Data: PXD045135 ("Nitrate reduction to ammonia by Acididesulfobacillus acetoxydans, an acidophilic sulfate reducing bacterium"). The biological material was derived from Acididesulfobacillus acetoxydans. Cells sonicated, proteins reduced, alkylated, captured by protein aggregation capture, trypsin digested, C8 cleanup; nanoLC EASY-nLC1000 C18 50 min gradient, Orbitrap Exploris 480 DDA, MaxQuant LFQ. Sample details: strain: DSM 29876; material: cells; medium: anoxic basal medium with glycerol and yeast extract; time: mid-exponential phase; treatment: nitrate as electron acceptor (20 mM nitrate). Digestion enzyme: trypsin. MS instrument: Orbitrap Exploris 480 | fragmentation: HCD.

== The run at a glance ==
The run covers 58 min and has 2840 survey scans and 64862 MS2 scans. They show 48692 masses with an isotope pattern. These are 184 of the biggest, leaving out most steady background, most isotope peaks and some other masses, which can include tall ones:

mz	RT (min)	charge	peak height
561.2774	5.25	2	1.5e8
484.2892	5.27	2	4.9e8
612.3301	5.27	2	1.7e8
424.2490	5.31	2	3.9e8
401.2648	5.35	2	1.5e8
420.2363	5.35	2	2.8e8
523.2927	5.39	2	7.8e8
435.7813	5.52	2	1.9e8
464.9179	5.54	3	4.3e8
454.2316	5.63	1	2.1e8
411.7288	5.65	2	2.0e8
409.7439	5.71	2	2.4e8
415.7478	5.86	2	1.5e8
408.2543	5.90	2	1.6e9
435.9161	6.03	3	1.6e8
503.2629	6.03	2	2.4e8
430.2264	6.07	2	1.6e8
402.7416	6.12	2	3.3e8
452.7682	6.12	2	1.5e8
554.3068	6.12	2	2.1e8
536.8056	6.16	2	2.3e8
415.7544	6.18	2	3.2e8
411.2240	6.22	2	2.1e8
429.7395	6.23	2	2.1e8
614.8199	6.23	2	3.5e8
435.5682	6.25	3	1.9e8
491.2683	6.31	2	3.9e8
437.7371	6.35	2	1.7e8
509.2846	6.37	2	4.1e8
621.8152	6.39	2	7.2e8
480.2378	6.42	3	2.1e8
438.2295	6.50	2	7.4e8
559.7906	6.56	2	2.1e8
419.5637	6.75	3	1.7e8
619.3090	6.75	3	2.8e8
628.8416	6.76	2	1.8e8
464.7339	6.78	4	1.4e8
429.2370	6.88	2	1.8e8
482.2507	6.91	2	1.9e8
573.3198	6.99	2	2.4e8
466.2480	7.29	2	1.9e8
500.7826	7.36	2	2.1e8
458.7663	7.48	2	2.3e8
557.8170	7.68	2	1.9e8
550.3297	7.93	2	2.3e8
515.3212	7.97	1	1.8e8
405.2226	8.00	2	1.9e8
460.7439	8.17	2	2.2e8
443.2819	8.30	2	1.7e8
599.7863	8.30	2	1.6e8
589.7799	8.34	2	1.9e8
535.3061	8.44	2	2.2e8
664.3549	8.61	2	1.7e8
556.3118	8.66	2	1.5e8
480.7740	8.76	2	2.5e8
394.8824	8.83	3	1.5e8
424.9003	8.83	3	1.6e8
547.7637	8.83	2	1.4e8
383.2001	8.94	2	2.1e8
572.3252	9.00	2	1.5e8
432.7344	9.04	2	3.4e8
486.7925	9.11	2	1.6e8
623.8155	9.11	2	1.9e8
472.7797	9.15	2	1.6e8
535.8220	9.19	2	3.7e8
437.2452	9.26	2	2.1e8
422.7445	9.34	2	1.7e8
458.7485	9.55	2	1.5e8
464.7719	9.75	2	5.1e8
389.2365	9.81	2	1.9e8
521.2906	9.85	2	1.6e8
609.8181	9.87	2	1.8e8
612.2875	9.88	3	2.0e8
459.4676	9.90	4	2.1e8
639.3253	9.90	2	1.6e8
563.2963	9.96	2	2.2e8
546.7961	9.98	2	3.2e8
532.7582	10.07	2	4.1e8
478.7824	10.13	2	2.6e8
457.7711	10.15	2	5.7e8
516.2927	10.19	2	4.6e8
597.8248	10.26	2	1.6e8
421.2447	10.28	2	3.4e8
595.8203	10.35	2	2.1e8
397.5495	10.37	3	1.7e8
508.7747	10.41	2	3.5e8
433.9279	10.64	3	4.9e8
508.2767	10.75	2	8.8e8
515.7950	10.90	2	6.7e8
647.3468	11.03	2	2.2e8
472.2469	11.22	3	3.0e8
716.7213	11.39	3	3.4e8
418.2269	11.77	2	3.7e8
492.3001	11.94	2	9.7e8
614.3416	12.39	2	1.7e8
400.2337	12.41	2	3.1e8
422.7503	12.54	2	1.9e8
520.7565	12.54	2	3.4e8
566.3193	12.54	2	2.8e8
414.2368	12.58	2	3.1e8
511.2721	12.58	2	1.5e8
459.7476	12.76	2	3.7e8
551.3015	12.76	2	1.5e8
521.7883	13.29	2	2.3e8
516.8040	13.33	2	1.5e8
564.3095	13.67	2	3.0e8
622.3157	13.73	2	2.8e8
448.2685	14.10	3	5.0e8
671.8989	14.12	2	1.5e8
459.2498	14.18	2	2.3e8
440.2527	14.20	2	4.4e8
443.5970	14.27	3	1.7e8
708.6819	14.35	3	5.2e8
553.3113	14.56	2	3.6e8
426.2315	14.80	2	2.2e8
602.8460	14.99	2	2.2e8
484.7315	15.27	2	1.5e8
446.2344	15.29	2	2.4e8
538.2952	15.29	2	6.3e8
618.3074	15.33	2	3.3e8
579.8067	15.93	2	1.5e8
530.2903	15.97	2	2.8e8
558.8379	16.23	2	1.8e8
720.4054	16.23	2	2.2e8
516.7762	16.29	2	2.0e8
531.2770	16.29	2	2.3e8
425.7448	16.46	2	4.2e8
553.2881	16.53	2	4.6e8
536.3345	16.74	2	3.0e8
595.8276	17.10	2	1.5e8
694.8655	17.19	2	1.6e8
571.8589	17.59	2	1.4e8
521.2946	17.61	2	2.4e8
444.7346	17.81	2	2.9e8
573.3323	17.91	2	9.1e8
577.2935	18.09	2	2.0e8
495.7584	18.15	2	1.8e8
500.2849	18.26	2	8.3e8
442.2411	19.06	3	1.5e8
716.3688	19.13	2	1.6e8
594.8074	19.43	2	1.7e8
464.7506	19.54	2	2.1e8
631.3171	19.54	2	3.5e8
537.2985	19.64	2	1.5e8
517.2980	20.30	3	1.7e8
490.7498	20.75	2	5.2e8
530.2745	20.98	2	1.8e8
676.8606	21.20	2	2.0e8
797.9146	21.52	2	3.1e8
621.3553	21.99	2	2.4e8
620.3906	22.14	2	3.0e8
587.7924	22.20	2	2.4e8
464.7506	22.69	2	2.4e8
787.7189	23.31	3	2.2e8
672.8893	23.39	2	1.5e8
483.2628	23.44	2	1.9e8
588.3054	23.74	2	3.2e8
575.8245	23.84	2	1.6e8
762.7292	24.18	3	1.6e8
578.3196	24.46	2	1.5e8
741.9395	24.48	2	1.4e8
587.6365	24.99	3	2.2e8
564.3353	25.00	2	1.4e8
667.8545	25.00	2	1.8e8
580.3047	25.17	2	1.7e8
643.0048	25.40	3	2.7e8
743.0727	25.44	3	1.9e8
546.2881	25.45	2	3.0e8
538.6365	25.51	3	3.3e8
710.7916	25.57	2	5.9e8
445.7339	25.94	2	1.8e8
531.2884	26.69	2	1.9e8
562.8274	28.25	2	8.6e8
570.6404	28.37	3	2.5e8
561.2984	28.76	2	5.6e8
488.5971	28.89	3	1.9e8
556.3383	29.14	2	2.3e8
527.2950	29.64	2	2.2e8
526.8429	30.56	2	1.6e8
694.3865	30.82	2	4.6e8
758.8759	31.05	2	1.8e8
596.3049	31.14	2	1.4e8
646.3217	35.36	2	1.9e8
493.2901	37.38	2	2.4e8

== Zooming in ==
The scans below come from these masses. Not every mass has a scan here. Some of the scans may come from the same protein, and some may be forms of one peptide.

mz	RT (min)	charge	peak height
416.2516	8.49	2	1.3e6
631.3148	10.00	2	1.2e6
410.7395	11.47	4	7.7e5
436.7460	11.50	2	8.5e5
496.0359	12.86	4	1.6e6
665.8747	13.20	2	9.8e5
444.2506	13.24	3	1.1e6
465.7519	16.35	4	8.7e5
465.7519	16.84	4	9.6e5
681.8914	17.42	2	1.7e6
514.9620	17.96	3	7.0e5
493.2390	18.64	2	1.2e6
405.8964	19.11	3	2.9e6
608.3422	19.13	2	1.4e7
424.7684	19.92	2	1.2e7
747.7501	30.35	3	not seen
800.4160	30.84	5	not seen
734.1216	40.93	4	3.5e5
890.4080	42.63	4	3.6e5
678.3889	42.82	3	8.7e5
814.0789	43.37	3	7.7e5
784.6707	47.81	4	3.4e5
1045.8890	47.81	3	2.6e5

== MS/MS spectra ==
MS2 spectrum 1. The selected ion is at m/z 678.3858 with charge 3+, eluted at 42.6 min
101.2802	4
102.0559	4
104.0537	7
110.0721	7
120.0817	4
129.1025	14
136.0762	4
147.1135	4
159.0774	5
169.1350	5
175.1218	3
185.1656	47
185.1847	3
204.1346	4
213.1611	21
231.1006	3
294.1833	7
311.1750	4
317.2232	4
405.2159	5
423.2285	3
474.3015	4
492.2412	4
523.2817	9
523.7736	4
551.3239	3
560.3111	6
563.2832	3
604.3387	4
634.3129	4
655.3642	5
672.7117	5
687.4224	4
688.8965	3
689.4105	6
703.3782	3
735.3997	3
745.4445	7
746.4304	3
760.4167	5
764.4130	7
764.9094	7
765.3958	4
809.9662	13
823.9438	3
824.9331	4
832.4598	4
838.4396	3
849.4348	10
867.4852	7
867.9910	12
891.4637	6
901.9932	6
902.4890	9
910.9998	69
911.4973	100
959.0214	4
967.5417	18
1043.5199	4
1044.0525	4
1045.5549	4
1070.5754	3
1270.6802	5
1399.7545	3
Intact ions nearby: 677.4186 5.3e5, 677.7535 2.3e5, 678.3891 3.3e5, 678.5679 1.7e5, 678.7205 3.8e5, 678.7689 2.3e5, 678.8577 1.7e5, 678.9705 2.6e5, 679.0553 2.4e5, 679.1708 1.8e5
Best candidate: VLSDELTARLEAAIKEFK
Reliability: very strong, 99%
Source protein: ATP synthase subunit alpha (atpA, A0A8S0W1Q7)
Assigned peaks: {"911.4973": "y16++ iso1", "910.9998": "y16++", "185.1656": "a2+", "213.1611": "b2+", "967.5417": "y17++", "129.1025": "y1-H2O+", "809.9662": "y14++", "867.9910": "y15++ iso1", "902.4890": "y16-NH3++", "294.1833": "y2+", "745.4445": "y13++", "867.4852": "y15++", "901.9932": "y16-H2O++", "405.2159": "y3-H2O+", "672.7117": "parent-NH3+++", "959.0214": "y17-NH3++", "147.1135": "y1+", "120.0817": "immonium F", "102.0559": "immonium E", "423.2285": "y3+", "688.8965": "y12++", "551.3239": "y4+"}

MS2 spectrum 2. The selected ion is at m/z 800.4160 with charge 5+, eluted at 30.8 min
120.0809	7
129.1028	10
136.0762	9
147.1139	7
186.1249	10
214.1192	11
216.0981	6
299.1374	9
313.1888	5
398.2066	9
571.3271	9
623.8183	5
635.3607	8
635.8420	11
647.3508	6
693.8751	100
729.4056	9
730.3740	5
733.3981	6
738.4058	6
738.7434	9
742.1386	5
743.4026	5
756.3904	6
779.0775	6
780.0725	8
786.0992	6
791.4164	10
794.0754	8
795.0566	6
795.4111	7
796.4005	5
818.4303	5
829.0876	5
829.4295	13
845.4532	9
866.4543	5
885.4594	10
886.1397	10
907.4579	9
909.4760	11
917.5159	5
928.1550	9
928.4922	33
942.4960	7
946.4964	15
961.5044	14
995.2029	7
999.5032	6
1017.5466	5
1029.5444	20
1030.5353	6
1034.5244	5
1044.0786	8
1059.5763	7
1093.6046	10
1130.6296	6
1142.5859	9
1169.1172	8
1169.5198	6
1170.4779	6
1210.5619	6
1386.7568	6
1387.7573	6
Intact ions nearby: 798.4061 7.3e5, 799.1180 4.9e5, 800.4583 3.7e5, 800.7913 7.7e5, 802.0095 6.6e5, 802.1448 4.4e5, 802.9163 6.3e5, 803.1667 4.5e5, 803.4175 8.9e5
Best candidate: none found

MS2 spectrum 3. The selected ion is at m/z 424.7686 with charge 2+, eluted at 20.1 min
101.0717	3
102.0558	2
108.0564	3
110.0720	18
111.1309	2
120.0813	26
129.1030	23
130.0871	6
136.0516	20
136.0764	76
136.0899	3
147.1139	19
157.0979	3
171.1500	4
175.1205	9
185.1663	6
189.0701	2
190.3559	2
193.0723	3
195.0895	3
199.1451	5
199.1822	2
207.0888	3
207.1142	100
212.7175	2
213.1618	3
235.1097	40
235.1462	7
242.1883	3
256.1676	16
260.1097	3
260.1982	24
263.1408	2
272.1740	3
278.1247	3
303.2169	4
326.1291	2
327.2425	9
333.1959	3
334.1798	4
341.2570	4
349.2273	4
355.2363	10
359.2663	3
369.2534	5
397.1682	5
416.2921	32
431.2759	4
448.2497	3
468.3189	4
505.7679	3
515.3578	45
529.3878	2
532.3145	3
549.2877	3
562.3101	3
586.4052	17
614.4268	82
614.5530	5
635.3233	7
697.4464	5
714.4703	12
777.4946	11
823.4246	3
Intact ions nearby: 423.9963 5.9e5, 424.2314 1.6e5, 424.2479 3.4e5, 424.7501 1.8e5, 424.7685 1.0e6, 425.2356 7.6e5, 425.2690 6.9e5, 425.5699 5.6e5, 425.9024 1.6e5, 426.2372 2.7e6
Best candidate: AYVVGVLK
Reliability: very strong, 99%
Source protein: Tryptophan--tRNA ligase (trpS, A0A8S0XAT2)
Assigned peaks: {"207.1142": "a2+", "614.4268": "y6+", "136.0764": "immonium Y", "515.3578": "y5+", "235.1097": "b2+", "416.2921": "y4+", "260.1982": "y2+", "129.1030": "y1-H2O+", "147.1139": "y1+", "256.1676": "internal VVG", "777.4946": "y7+", "355.2363": "internal VVGV", "235.1462": "internal YV-CO", "185.1663": "internal VL-CO", "130.0871": "y1-NH3+", "199.1451": "internal VV", "369.2534": "internal VGVL", "341.2570": "y3-H2O+", "171.1500": "internal VV-CO", "334.1798": "b3+", "242.1883": "y2-H2O+", "213.1618": "internal VL", "359.2663": "y3+", "157.0979": "internal VG", "263.1408": "internal YV"}

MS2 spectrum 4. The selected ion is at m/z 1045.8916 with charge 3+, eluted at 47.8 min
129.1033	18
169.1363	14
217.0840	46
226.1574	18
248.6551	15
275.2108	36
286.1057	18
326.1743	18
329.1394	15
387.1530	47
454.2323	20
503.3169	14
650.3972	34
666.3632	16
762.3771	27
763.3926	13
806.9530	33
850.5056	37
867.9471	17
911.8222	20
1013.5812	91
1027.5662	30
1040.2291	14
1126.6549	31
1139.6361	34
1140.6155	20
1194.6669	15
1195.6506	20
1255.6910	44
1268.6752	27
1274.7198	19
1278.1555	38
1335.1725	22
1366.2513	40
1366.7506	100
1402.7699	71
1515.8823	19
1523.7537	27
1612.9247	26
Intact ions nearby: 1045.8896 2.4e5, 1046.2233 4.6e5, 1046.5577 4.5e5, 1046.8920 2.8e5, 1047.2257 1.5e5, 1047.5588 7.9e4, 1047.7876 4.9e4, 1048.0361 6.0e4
Best candidate: TDSTPVEQPKPTAGNPLFEIYSLFLDKK
Reliability: strong, 90%
Source protein: Tryptophan--tRNA ligase (trpS, A0A8S0XAT2)
Assigned peaks: {"1366.7506": "y24++ iso1", "1013.5812": "y8+", "1402.7699": "y11+", "387.1530": "b4-H2O+", "217.0840": "b2+", "1255.6910": "y10+", "1366.2513": "y24++", "850.5056": "y7+", "275.2108": "y2+", "1139.6361": "y20++", "650.3972": "y5+", "806.9530": "y13++", "1126.6549": "y9+", "1523.7537": "b15+", "762.3771": "b15++", "1612.9247": "y13+", "454.2323": "internal PVEQ", "1515.8823": "y12+", "226.1574": "internal PK", "129.1033": "y1-H2O+", "286.1057": "b3-H2O+", "326.1743": "internal PVE", "1194.6669": "y21-H2O++", "503.3169": "y4+", "1040.2291": "parent-NH3+++"}

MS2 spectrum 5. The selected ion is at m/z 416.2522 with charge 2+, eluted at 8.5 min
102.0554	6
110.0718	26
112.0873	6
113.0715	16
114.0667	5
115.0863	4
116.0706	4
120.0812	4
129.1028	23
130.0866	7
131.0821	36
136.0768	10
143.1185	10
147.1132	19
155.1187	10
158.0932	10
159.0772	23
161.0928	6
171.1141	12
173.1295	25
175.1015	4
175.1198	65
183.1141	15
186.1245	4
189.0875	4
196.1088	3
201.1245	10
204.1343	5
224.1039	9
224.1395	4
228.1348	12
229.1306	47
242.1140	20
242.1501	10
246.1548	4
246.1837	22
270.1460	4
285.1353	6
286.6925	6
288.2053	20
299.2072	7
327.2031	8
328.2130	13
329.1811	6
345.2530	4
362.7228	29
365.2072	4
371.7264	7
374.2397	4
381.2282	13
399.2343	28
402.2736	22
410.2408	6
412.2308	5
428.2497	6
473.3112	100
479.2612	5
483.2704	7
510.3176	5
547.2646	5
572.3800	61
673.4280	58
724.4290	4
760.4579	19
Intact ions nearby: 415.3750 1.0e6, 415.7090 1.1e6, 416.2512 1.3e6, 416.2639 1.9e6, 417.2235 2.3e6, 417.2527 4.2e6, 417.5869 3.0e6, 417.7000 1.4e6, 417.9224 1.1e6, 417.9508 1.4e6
Best candidate: ASTVAGVVK
Reliability: very strong, 99%
Source protein: ATP synthase subunit alpha (atpA, A0A8S0W1Q7)
Assigned peaks: {"473.3112": "y5+", "572.3800": "y6+", "673.4280": "y7+", "131.0821": "a2+", "173.1295": "internal TV-CO", "129.1028": "y1-H2O+", "159.0772": "b2+", "402.2736": "y4+", "246.1837": "y2+", "242.1140": "b3-H2O+", "147.1132": "y1+", "760.4579": "y8+", "183.1141": "internal TV-H2O", "328.2130": "y7-H2O++", "171.1141": "internal VA", "228.1348": "internal VAG", "201.1245": "internal TV", "143.1185": "internal VA-CO", "327.2031": "internal VAGV", "130.0866": "y1-NH3+", "371.7264": "y8-H2O++", "286.6925": "y6++", "161.0928": "internal ST-CO", "329.1811": "internal TVAG", "189.0875": "internal ST", "345.2530": "y3+"}

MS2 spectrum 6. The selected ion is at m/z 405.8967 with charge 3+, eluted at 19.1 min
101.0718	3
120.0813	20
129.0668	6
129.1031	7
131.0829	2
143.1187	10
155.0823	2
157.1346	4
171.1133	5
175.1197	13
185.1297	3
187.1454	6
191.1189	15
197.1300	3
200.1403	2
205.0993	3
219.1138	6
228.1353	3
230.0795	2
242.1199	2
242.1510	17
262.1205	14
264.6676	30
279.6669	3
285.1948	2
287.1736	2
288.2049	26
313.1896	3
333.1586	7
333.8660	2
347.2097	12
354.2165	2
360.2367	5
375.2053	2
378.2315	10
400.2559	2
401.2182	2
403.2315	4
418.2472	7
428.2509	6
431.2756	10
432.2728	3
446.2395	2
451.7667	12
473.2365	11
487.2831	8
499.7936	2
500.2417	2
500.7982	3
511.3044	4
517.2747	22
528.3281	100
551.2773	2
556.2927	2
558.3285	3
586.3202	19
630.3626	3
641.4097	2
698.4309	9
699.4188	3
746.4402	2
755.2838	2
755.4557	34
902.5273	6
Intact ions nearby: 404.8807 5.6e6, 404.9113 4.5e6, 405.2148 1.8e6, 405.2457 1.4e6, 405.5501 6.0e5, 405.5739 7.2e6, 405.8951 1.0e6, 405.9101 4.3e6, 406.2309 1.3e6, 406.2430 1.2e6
Best candidate: SAKADILNDIR
Reliability: very strong, 99%
Source protein: ATP synthase subunit alpha (atpA, A0A8S0W1Q7)
Assigned peaks: {"288.2049": "y2+", "517.2747": "y4+", "586.3202": "b6+", "175.1197": "y1+", "473.2365": "b5+", "403.2315": "y3+", "558.3285": "a6+", "630.3626": "y5+", "287.1736": "b3+", "500.2417": "y4-NH3+", "131.0829": "a2+"}
Apparently also in the isolation window: AGLAFGGIPAGKR/3 at m/z 405.57, with b2+ 129.0668, b3+ 242.1510, b4+ 313.1896, y3+ 360.2367, y4+ 431.2756, y5+ 528.3281, y6+ 641.4097, y7+ 698.4309, y8+ 755.4557, y9+ 902.5273

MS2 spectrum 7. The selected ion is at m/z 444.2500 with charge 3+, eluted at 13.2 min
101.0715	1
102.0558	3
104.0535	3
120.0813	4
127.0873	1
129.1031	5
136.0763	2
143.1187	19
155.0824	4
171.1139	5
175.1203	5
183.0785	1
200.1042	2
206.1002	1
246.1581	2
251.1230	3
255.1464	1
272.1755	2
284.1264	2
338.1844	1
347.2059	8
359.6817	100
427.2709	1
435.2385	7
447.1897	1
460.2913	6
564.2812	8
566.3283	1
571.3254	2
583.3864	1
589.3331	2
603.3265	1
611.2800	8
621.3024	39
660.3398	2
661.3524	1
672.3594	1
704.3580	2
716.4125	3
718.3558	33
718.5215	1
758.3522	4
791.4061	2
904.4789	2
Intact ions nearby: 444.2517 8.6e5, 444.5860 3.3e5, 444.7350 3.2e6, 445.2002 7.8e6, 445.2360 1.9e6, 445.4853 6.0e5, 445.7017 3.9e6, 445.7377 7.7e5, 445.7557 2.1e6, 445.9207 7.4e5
Best candidate: AQKVLSDELTAR
Reliability: strong, 90%
Source protein: ATP synthase subunit alpha (atpA, A0A8S0W1Q7)
Assigned peaks: {"347.2059": "y3+", "460.2913": "y4+", "175.1203": "y1+", "102.0558": "immonium E", "589.3331": "y5+", "704.3580": "y6+", "571.3254": "y5-H2O+", "904.4789": "y8+", "200.1042": "b2+", "246.1581": "y2+", "183.0785": "b2-NH3+", "427.2709": "b4+", "566.3283": "y10++", "101.0715": "immonium Q"}
Apparently also in the isolation window: GLPGEYPR/2 at m/z 444.73, with b2+ 171.1139, y2+ 272.1755, y3+ 435.2385, y4+ 564.2812, y5+ 621.3024, y6+ 718.3558

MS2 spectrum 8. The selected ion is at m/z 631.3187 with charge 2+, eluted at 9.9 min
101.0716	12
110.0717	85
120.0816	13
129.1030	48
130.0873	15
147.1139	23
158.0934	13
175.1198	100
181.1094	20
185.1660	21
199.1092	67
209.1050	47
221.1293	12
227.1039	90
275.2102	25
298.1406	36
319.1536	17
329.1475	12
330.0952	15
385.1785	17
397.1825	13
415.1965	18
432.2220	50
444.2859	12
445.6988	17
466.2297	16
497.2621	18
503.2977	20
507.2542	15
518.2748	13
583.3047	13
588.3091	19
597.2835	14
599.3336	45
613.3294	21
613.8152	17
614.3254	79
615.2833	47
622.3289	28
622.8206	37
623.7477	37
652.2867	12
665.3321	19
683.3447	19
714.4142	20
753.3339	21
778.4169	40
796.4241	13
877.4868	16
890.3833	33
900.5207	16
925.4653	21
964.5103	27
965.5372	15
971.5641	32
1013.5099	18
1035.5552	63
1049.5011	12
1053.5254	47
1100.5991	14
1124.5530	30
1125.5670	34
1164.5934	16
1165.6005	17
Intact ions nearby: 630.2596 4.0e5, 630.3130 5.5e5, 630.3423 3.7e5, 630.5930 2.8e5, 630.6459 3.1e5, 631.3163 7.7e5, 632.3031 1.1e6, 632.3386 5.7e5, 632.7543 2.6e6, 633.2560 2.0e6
Best candidate: HAQELWHAGGR
Reliability: very strong, 99%
Source protein: DNA repair protein RecN (DEACI_2525, A0A8S0XY97)
Assigned peaks: {"175.1198": "y1+", "110.0717": "immonium H", "209.1050": "b2+", "1053.5254": "y9+", "1124.5530": "y10+", "925.4653": "y8+", "181.1094": "a2+", "683.3447": "y6+", "497.2621": "y5+", "319.1536": "b3-H2O+", "158.0934": "y1-NH3+", "796.4241": "y7+", "101.0716": "immonium Q", "329.1475": "internal AQE"}

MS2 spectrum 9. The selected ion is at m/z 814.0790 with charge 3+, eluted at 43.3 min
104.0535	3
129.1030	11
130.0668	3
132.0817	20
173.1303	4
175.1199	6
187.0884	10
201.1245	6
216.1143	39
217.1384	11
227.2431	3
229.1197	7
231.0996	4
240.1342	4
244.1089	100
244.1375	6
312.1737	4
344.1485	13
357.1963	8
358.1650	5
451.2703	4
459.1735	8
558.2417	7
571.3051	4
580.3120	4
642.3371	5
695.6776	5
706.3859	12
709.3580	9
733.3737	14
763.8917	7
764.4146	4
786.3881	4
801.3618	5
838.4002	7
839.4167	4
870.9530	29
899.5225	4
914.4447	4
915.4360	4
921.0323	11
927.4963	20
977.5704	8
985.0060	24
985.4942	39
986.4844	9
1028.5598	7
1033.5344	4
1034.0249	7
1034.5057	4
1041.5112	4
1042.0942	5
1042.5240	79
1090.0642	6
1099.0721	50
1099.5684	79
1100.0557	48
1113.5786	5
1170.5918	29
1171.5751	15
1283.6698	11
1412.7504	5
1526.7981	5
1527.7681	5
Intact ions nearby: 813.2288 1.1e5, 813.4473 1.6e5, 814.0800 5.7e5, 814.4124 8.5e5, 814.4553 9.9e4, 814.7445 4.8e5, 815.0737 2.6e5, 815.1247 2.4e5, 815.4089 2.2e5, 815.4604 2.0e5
Best candidate: GWIDDIDVDKIGKFEEEYLR
Reliability: very strong, 99%
Source protein: ATP synthase subunit alpha (atpA, A0A8S0W1Q7)
Assigned peaks: {"244.1089": "b2+", "1042.5240": "y17++", "1099.5684": "y18++ iso1", "1099.0721": "y18++", "216.1143": "a2+", "870.9530": "y14++", "1170.5918": "y9+", "985.0060": "y16++", "927.4963": "y15++", "344.1485": "internal IDD", "706.3859": "y11++", "1283.6698": "y10+", "709.3580": "y5+", "986.4844": "b17-H2O++", "459.1735": "internal DDID", "357.1963": "b3+", "1034.0249": "y17-NH3++", "763.8917": "y12++", "838.4002": "y6+", "229.1197": "internal ID", "201.1245": "internal ID-CO", "175.1199": "y1+", "1090.0642": "y18-H2O++", "1526.7981": "y12+", "642.3371": "y10++", "1113.5786": "y8+", "580.3120": "y4+", "914.4447": "b8+", "451.2703": "y3+", "1033.5344": "y17-H2O++"}

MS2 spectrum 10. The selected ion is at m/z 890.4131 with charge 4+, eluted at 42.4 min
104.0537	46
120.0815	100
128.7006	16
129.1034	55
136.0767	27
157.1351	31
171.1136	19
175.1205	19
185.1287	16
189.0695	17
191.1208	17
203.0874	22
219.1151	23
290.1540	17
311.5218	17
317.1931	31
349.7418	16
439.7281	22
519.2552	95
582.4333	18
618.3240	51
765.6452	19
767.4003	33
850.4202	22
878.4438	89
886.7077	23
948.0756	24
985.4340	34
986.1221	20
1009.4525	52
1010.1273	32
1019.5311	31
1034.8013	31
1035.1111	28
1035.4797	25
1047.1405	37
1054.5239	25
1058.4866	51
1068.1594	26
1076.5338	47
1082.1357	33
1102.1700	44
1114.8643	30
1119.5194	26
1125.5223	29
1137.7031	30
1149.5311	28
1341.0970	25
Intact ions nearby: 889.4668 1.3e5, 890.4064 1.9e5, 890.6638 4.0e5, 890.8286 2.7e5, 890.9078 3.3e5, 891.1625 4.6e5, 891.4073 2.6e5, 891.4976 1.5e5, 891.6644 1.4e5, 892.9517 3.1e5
Best candidate: unidentified

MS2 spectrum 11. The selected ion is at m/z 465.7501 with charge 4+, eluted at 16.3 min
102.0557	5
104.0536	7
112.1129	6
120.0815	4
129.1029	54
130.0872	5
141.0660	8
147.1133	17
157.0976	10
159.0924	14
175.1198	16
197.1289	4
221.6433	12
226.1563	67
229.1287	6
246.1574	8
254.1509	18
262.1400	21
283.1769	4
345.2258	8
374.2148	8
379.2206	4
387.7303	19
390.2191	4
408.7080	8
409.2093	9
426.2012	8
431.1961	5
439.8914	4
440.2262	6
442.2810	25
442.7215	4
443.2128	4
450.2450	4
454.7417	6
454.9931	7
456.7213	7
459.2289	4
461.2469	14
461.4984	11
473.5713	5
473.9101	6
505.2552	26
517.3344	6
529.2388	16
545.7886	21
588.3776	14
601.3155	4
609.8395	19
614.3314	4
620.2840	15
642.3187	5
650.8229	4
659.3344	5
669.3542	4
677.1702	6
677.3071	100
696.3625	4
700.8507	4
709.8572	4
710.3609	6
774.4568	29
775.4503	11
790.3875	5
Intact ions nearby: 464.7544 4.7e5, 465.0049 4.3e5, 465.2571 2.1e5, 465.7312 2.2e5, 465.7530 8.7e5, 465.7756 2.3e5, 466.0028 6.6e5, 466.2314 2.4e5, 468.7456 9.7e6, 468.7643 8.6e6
Best candidate: ERENLKDRFETPGLR
Reliability: very strong, 99%
Source protein: Tryptophan--tRNA ligase (trpS, A0A8S0XAT2)
Assigned peaks: {"442.2810": "y4+", "545.7886": "y9++", "609.8395": "y10++", "175.1198": "y1+", "529.2388": "b4+", "461.2469": "parent-H2O++++", "221.6433": "y4++", "461.4984": "parent-NH3++++", "345.2258": "y3+", "710.3609": "b11++ iso1", "473.9101": "b11+++ iso1", "440.2262": "b10+++ iso1", "473.5713": "b11+++", "659.3344": "b10++", "642.3187": "b5+", "102.0557": "a1+", "700.8507": "b11-H2O++", "120.0815": "immonium F", "614.3314": "a5+", "709.8572": "b11++", "439.8914": "b10+++", "650.8229": "b10-NH3++"}

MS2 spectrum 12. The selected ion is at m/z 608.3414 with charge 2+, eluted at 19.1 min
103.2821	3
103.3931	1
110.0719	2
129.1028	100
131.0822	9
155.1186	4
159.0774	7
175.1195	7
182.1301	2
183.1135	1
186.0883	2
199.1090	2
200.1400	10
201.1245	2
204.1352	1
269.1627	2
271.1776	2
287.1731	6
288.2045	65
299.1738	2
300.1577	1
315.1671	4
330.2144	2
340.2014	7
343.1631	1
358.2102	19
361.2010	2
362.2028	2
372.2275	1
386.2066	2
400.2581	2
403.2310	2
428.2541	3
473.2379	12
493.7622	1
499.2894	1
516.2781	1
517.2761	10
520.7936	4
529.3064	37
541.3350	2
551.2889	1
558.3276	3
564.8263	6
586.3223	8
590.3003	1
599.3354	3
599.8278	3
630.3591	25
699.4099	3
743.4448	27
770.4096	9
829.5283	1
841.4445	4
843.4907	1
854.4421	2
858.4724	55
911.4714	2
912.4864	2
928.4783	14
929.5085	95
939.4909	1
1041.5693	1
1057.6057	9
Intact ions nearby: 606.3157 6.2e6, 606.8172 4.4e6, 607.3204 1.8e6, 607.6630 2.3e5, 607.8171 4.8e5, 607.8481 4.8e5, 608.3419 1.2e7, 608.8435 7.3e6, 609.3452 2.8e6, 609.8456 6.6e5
The same neutral mass as scan 6, at another charge and at about the same time. The peaks in common include that scan's b3+, b5+, b6+, y1+, y2+, y3+, y4+ and y5+.
Best candidate: SAKADILNDIR
Reliability: very strong, 99%
Source protein: ATP synthase subunit alpha (atpA, A0A8S0W1Q7)
Assigned peaks: {"929.5085": "y8+", "288.2045": "y2+", "858.4724": "y7+", "529.3064": "y9++", "743.4448": "y6+", "630.3591": "y5+", "358.2102": "b4+", "928.4783": "b9+", "473.2379": "b5+", "200.1400": "internal AK", "517.2761": "y4+", "131.0822": "a2+", "1057.6057": "y9+", "586.3223": "b6+", "175.1195": "y1+", "340.2014": "b4-H2O+", "159.0774": "b2+", "287.1731": "b3+", "564.8263": "y10++", "315.1671": "internal KAD", "520.7936": "y9-NH3++", "841.4445": "y7-NH3+", "599.8278": "parent-NH3++", "428.2541": "internal KADI", "699.4099": "b7+", "599.3354": "parent-H2O++", "558.3276": "a6+", "403.2310": "y3+", "269.1627": "b3-H2O+", "912.4864": "y8-NH3+", "271.1776": "y2-NH3+", "330.2144": "a4+", "386.2066": "y3-NH3+", "300.1577": "internal ADI", "372.2275": "y6++", "343.1631": "internal LND", "1041.5693": "b10+"}

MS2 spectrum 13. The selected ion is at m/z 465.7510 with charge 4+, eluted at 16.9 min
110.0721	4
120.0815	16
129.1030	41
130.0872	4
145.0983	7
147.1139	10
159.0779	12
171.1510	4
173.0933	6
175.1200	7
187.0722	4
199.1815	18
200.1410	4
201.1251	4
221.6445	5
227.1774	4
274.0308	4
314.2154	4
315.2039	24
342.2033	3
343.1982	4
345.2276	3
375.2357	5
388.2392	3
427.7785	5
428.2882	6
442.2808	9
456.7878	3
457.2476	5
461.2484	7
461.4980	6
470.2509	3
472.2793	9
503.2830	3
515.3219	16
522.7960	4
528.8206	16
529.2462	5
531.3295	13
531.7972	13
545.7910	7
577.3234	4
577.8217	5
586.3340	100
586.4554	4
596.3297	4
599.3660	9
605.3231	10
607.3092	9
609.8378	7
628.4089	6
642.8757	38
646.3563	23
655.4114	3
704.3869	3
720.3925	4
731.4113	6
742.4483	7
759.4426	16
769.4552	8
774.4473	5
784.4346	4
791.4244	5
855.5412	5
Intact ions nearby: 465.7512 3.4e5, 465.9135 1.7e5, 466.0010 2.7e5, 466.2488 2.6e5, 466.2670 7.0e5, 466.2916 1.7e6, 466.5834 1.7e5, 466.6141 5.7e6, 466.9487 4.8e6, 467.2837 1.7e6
The same precursor as scan 11. Shared peaks include scan 11's b4+, y1+, y3+, y4+, y4++, y9++ and y10++.
Best candidate: ERENLKDRFETPGLR
Reliability: strong, 90%
Source protein: Tryptophan--tRNA ligase (trpS, A0A8S0XAT2)
Assigned peaks: {"120.0815": "immonium F", "442.2808": "y4+", "609.8378": "y10++", "461.2484": "parent-H2O++++", "545.7910": "y9++", "175.1200": "y1+", "461.4980": "parent-NH3++++", "221.6445": "y4++", "529.2462": "b4+", "345.2276": "y3+"}
Apparently also in the isolation window: AKDKVLNISIPAK/3 at m/z 466.29, with y1+ 147.1139, b2+ 200.1410, y3+ 315.2039, y4+ 428.2882, y5+ 515.3219, y6+ 628.4089, y7+ 742.4483, y8+ 855.5412

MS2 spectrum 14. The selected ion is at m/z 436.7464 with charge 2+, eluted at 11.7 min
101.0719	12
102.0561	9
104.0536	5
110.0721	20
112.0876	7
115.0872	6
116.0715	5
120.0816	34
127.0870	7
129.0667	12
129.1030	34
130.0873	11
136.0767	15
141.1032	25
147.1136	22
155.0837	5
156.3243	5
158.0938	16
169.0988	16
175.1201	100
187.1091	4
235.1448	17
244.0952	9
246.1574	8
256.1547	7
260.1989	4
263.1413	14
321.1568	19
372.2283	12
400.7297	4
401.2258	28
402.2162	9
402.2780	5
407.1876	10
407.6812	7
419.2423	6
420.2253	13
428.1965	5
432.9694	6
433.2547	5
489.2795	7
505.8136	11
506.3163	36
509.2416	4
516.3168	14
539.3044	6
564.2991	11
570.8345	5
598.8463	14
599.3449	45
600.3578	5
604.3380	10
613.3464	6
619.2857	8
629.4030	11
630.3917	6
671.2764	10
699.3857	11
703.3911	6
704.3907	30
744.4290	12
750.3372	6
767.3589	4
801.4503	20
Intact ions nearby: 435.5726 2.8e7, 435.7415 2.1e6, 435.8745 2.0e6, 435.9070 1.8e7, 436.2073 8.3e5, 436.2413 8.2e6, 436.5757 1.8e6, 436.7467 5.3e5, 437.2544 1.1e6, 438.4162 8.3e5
Best candidate: AGDLNAALK
Reliability: very strong, 99%
Source protein: 4-hydroxy-tetrahydrodipicolinate synthase (DEACI_0065, A0A8S0X1D2)
Assigned peaks: {"129.1030": "y1-H2O+", "401.2258": "y8++", "147.1136": "y1+", "801.4503": "y8+", "516.3168": "y5+", "129.0667": "b2+", "101.0719": "a2+", "744.4290": "y7+", "629.4030": "y6+", "130.0873": "y1-NH3+", "244.0952": "b3+", "402.2780": "y4+", "260.1989": "y2+"}

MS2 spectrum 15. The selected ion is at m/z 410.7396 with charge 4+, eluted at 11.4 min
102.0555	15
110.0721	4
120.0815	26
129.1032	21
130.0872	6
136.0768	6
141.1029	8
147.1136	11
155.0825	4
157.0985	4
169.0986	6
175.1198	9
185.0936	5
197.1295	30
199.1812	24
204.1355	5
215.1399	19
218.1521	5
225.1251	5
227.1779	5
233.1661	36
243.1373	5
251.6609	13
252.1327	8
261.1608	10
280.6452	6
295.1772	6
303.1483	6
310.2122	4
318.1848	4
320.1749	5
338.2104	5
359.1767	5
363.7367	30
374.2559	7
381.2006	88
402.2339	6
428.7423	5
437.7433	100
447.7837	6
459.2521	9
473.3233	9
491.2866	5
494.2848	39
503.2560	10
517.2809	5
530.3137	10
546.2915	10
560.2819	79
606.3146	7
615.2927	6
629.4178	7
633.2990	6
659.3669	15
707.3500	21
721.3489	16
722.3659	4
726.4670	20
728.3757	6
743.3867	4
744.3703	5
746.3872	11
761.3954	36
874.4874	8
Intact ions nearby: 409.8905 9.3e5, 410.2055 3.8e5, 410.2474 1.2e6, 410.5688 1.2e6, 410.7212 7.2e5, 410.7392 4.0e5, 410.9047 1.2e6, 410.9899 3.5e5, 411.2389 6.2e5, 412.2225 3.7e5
Best candidate: YRPIESPAPGVVARK
Reliability: very strong, 99%
Source protein: ATP synthase subunit alpha (atpA, A0A8S0W1Q7)
Assigned peaks: {"363.7367": "y7++", "129.1032": "y1-H2O+", "726.4670": "y7+", "102.0555": "immonium E", "659.3669": "b5+", "746.3872": "b6+", "147.1136": "y1+", "530.3137": "b4+", "473.3233": "y4+", "629.4178": "y6+", "374.2559": "y3+", "136.0768": "immonium Y", "303.1483": "b2-NH3+", "130.0872": "y1-NH3+", "447.7837": "y9++", "728.3757": "b6-H2O+", "320.1749": "b2+"}

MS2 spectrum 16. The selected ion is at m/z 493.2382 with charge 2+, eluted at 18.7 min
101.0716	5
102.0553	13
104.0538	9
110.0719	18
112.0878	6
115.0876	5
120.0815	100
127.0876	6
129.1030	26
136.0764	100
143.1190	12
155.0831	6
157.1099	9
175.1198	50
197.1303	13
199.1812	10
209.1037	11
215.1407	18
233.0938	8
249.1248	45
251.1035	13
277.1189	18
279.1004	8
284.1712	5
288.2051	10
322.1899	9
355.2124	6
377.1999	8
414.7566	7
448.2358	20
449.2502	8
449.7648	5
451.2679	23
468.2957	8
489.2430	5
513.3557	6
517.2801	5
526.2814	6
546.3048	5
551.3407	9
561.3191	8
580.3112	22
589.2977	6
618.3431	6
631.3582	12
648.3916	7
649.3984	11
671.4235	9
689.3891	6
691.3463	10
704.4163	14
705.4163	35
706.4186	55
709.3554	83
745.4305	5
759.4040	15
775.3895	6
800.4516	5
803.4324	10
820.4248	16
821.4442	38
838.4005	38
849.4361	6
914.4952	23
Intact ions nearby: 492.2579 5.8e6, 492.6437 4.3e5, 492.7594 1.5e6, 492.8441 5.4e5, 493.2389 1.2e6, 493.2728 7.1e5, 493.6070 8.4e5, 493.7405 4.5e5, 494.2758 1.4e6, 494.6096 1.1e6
Compared with scan 9, this peptide measures about 1454.75 Da lighter. Shared peaks include that scan's y1+, y3+, y4+, y5+ and y6+.
Best candidate: FEEEYLR
Reliability: very strong, 99%
Source protein: ATP synthase subunit alpha (atpA, A0A8S0W1Q7)
Assigned peaks: {"136.0764": "immonium Y", "120.0815": "immonium F", "709.3554": "y5+", "175.1198": "y1+", "249.1248": "a2+", "838.4005": "y6+", "451.2679": "y3+", "580.3112": "y4+", "277.1189": "b2+", "102.0553": "immonium E", "288.2051": "y2+", "691.3463": "y5-H2O+", "157.1099": "y1-H2O+", "112.0878": "immonium R-NH3"}
Apparently also in the isolation window: TSKTPLSMYLAHK/3 at m/z 492.94, with y2+ 284.1712, y3+ 355.2124, y4+ 468.2957, y5+ 631.3582, y7+ 849.4361

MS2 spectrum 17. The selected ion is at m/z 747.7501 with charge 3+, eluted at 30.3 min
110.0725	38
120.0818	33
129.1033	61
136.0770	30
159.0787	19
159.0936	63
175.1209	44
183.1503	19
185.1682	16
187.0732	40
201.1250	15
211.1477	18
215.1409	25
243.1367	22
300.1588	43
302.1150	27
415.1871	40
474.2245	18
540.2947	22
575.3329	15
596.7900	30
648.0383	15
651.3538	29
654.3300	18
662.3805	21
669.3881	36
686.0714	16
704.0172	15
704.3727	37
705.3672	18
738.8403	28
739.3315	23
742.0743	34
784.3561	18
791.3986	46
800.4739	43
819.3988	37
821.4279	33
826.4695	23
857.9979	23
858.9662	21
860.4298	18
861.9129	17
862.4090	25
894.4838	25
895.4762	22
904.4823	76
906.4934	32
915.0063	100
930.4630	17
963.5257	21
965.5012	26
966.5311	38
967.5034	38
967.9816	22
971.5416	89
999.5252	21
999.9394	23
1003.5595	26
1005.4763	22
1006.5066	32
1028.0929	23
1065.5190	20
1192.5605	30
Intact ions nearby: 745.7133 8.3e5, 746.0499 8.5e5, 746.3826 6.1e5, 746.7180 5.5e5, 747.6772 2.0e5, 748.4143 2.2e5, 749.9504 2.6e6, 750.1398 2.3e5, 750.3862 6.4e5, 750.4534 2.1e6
Best candidate: ADILNDIRAQKVLSDELTAR
Reliability: strong, 90%
Source protein: ATP synthase subunit alpha (atpA, A0A8S0W1Q7)
Assigned peaks: {"915.0063": "y16++", "971.5416": "y17++", "904.4823": "y8+", "791.3986": "y7+", "175.1209": "y1+", "300.1588": "b3+", "800.4739": "y14++", "187.0732": "b2+", "669.3881": "b12++", "742.0743": "parent-NH3+++", "906.4934": "y16-NH3++", "1003.5595": "y9+", "894.4838": "b8-NH3+", "1028.0929": "y18++", "159.0787": "a2+", "648.0383": "y17+++"}

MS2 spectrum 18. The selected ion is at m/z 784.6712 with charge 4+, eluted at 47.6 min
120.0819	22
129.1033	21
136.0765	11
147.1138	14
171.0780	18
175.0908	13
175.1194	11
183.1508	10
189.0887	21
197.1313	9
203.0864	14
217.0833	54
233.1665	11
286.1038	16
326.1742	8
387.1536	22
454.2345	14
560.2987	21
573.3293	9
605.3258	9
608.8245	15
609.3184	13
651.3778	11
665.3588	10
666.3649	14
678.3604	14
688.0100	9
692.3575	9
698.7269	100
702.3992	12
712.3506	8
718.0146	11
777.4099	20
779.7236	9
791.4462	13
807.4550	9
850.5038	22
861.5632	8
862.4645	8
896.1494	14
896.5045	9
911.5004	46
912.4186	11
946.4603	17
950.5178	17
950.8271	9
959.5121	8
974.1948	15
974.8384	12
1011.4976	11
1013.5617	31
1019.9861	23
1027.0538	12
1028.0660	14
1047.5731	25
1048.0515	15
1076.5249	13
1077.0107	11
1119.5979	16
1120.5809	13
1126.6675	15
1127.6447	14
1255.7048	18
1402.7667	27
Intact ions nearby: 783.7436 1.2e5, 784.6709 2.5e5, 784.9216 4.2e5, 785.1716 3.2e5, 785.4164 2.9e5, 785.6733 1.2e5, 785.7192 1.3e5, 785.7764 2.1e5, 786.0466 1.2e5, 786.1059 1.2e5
Same neutral mass as scan 4, at another charge and at about the same time. Shared peaks include scan 4's b2+, y7+, y8+, y9+, y10+ and y11+.
Best candidate: TDSTPVEQPKPTAGNPLFEIYSLFLDKK
Reliability: strong, 90%
Source protein: Tryptophan--tRNA ligase (trpS, A0A8S0XAT2)
Assigned peaks: {"217.0833": "b2+", "1013.5617": "y8+", "1402.7667": "y11+", "120.0819": "immonium F", "850.5038": "y7+", "387.1536": "b4-H2O+", "129.1033": "y1-H2O+", "189.0887": "a2+", "1255.7048": "y10+", "286.1038": "b3-H2O+", "1126.6675": "y9+", "454.2345": "internal PVEQ", "147.1138": "y1+", "1027.0538": "y18++", "136.0765": "immonium Y", "326.1742": "internal PVE"}

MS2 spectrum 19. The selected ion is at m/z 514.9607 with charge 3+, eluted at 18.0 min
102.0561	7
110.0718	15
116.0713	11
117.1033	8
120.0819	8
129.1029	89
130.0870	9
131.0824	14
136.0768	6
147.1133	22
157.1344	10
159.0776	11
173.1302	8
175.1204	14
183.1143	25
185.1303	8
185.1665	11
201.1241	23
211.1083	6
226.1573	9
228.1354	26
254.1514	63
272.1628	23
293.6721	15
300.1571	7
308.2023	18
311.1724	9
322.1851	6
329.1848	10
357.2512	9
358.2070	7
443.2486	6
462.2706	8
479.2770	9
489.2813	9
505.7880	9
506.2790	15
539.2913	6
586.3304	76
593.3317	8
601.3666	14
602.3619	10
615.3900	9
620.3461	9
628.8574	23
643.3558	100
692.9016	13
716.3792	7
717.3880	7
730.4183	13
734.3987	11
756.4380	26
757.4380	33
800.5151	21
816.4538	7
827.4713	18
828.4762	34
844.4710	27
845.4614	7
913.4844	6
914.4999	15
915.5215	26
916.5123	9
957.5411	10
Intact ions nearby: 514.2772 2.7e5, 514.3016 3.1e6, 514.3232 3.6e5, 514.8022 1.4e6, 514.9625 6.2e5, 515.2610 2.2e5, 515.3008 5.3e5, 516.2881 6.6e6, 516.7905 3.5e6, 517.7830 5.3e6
Against scan 6, the neutral mass is about 327.19 Da heavier. Shared peaks include that scan's b6+. Shifted by that mass: that scan's y2+ to 615.3900 (y5+ here), y3+ to 730.4183 (y6+ here), y4+ to 844.4710 (y7+ here), y5+ to 957.5411 (y8+ here).
Best candidate: SAKADILNDIRAQK
Reliability: very strong, 99%
Source protein: ATP synthase subunit alpha (atpA, A0A8S0W1Q7)
Assigned peaks: {"129.1029": "y1-H2O+", "586.3304": "b6+", "844.4710": "y7+", "628.8574": "y11++", "147.1133": "y1+", "308.2023": "y5++", "131.0824": "a2+", "692.9016": "y12++", "730.4183": "y6+", "159.0776": "b2+", "329.1848": "y3-NH3+", "957.5411": "y8+", "130.0870": "y1-NH3+", "479.2770": "y8++", "620.3461": "y11-NH3++", "615.3900": "y5+", "593.3317": "y10++", "462.2706": "y12+++", "358.2070": "b4+", "300.1571": "internal ADI"}
Apparently also in the isolation window: LSALGPGGLSR/2 at m/z 514.30, with y1+ 175.1204, b2+ 201.1241, b3+ 272.1628, y5+ 489.2813, y7+ 643.3558, y8+ 756.4380, y9+ 827.4713

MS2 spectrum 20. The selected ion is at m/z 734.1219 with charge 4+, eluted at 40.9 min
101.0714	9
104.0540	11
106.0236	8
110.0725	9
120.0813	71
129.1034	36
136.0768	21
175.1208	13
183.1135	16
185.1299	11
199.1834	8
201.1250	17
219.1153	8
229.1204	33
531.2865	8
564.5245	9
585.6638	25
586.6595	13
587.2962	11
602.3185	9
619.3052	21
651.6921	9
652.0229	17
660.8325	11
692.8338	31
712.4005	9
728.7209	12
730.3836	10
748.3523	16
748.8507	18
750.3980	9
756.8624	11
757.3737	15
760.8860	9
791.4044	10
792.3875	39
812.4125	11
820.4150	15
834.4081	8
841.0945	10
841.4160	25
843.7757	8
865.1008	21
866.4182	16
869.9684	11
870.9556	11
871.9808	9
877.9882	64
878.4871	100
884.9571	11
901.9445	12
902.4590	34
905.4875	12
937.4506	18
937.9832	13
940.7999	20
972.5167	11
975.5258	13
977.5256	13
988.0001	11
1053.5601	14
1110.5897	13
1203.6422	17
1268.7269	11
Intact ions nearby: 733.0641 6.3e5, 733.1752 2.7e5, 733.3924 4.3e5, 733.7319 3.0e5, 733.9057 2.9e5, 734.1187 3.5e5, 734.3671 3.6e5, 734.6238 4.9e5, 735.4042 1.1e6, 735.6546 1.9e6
Best candidate: LDLASYRELAAFAQFGSDLDKM[Oxidation]TQAR
Reliability: strong, 90%
Source protein: ATP synthase subunit alpha (atpA, A0A8S0W1Q7)
Assigned peaks: {"120.0813": "immonium F", "792.3875": "y14++", "902.4590": "y24+++", "229.1204": "b2+", "692.8338": "y12++", "619.3052": "y11++", "136.0768": "immonium Y", "940.7999": "y25+++", "748.8507": "y13-NH3++ iso1", "201.1250": "a2+", "1203.6422": "b11+", "748.3523": "y13-NH3++", "820.4150": "b22+++", "175.1208": "y1+", "660.8325": "y12-CH4SO++", "104.0540": "immonium M", "756.8624": "y13++", "841.0945": "y22+++", "750.3980": "y6+", "602.3185": "b11++", "101.0714": "immonium Q", "531.2865": "b9++"}

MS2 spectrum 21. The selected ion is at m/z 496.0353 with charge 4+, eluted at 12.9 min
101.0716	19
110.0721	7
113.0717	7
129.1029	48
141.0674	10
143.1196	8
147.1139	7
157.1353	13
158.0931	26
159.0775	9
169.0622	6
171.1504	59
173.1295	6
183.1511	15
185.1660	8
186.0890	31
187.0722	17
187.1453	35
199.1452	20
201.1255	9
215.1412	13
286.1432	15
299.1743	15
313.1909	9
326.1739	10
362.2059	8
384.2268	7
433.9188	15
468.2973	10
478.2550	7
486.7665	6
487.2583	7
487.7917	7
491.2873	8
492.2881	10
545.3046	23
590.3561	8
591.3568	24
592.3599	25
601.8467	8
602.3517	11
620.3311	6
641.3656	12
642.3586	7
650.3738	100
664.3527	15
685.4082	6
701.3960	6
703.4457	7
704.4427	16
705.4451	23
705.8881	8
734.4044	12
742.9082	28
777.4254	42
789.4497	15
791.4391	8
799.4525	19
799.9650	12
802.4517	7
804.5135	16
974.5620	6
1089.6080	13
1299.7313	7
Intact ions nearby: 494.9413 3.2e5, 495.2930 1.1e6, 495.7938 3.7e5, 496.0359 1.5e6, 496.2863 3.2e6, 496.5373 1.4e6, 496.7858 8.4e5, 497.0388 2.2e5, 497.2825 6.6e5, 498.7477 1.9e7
Best candidate: VVNALGQPIDGKGEIKTNK
Reliability: very strong, 99%
Source protein: ATP synthase subunit alpha (atpA, A0A8S0W1Q7)
Assigned peaks: {"650.3738": "y12++", "171.1504": "a2+", "129.1029": "y1-H2O+", "742.9082": "y14++", "545.3046": "y10++", "199.1452": "b2+", "101.0716": "immonium Q", "799.4525": "y15++", "299.1743": "internal NAL", "789.4497": "y7+", "286.1432": "internal IDG", "433.9188": "y12+++", "1089.6080": "y10+", "641.3656": "y12-H2O++", "734.4044": "y14-NH3++", "602.3517": "y11++ iso1", "326.1739": "internal PID", "313.1909": "b3+", "705.8881": "y13-NH3++", "362.2059": "y3+", "601.8467": "y11++", "487.7917": "y9++", "1299.7313": "y12+", "147.1139": "y1+", "384.2268": "b4+", "974.5620": "y9+"}

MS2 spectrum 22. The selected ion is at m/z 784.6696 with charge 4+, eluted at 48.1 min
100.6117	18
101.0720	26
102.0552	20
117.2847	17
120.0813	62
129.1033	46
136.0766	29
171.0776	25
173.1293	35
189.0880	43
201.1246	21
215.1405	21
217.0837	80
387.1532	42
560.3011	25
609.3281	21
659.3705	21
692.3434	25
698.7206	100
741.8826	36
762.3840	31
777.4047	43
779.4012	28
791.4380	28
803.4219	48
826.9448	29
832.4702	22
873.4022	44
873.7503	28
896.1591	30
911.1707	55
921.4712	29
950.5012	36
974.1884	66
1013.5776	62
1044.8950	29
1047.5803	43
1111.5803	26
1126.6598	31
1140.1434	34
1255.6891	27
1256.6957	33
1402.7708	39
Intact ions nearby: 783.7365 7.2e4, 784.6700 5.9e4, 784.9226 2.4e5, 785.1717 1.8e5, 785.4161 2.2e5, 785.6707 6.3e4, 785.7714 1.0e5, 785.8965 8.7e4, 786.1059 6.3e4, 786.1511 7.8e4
Same neutral mass as scan 4, at another charge and at about the same time. Recurring here: scan 4's b2+, b15++, y8+, y9+ and y11+.
Best candidate: TDSTPVEQPKPTAGNPLFEIYSLFLDKK
Reliability: strong, 90%
Source protein: Tryptophan--tRNA ligase (trpS, A0A8S0XAT2)
Assigned peaks: {"217.0837": "b2+", "1013.5776": "y8+", "120.0813": "immonium F", "911.1707": "y24+++", "129.1033": "y1-H2O+", "189.0880": "a2+", "387.1532": "b4-H2O+", "1402.7708": "y11+", "762.3840": "b15++", "1126.6598": "y9+", "136.0766": "immonium Y", "101.0720": "immonium Q", "102.0552": "immonium E"}

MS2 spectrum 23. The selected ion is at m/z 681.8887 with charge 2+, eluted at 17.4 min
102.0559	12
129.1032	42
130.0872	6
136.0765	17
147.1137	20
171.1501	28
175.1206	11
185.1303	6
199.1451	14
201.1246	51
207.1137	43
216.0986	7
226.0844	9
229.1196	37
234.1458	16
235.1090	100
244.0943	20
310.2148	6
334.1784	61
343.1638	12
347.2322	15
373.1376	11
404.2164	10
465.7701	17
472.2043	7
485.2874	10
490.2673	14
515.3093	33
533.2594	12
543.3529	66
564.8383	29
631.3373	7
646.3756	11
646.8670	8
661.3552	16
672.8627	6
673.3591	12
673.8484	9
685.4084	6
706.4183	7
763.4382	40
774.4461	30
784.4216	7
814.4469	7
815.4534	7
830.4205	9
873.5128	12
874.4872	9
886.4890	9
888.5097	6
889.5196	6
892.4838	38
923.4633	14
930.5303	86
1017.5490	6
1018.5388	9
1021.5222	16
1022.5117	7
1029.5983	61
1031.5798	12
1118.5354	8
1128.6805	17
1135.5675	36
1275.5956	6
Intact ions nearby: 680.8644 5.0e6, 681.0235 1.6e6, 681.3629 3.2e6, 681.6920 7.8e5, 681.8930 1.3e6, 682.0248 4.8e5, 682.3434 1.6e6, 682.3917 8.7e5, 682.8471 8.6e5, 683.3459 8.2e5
Against scan 3, the neutral mass is about 514.24 Da heavier. The peaks in common include that scan's b2+, b3+ and y1+. Moved by the same mass: that scan's y2+ to 774.4461 (y7+ here), y3+ to 873.5128 (y8+ here), y4+ to 930.5303 (y9+ here), y5+ to 1029.5983 (y10+ here).
Best candidate: AYVVGVLKEGAEK
Reliability: very strong, 99%
Source protein: Tryptophan--tRNA ligase (trpS, A0A8S0XAT2)
Assigned peaks: {"235.1090": "b2+", "930.5303": "y9+", "1029.5983": "y10+", "334.1784": "b3+", "207.1137": "a2+", "129.1032": "y1-H2O+", "515.3093": "y10++", "774.4461": "y7+", "564.8383": "y11++", "171.1501": "internal VV-CO", "147.1137": "y1+", "136.0765": "immonium Y", "465.7701": "y9++", "661.3552": "y6+", "199.1451": "internal VV", "490.2673": "b5+", "533.2594": "y5+", "873.5128": "y8+", "102.0559": "immonium E", "646.3756": "y12++", "404.2164": "y4+", "130.0872": "y1-NH3+"}
Apparently also in the isolation window: VENEEGYPVLSK/2 at m/z 682.34, with b2+ 229.1196, y2+ 234.1458, b3+ 343.1638, y3+ 347.2322, b4+ 472.2043, y5+ 543.3529, y6+ 706.4183, y7+ 763.4382, y8+ 892.4838, y9+ 1021.5222, y10+ 1135.5675

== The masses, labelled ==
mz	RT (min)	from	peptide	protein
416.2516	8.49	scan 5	ASTVAGVVK	atpA
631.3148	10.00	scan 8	HAQELWHAGGR	DNA repair protein RecN (A0A8S0XY97)
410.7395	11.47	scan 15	YRPIESPAPGVVARK	atpA
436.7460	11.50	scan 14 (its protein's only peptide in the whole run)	AGDLNAALK	4-hydroxy-tetrahydrodipicolinate synthase (A0A8S0X1D2) (rests on one peptide)
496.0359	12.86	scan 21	VVNALGQPIDGKGEIKTNK	atpA
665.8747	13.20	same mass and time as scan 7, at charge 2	AQKVLSDELTAR	atpA
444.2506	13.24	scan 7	AQKVLSDELTAR	atpA
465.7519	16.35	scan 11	ERENLKDRFETPGLR	trpS
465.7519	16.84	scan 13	ERENLKDRFETPGLR	trpS
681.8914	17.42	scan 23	AYVVGVLKEGAEK	trpS
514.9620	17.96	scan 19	SAKADILNDIRAQK	atpA
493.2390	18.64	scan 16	FEEEYLR	atpA
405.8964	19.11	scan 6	SAKADILNDIR	atpA
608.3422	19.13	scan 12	SAKADILNDIR	atpA
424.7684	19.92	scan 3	AYVVGVLK	trpS
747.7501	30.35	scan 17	ADILNDIRAQKVLSDELTAR	atpA
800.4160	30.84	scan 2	unknown	-
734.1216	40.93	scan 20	LDLASYRELAAFAQFGSDLDKM[Oxidation]TQAR	atpA
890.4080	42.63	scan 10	unknown	-
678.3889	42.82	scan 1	VLSDELTARLEAAIKEFK	atpA
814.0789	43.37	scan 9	GWIDDIDVDKIGKFEEEYLR	atpA
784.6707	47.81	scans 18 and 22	TDSTPVEQPKPTAGNPLFEIYSLFLDKK	trpS
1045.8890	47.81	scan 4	TDSTPVEQPKPTAGNPLFEIYSLFLDKK	trpS

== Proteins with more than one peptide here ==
- Scans 1, 5, 6, 7, 9, 12, 15, 16, 17, 19, 20 and 21: 11 peptides of ATP synthase subunit alpha (atpA, A0A8S0W1Q7). These scans cover residues 112-145, 207-215, 389-414, 448-467 and 471-502 of its 507 residues.
- Scans 3, 4, 11, 13, 18, 22 and 23: 4 peptides of Tryptophan--tRNA ligase (trpS, A0A8S0XAT2). These scans cover residues 216-258 and 289-301 of its 324 residues.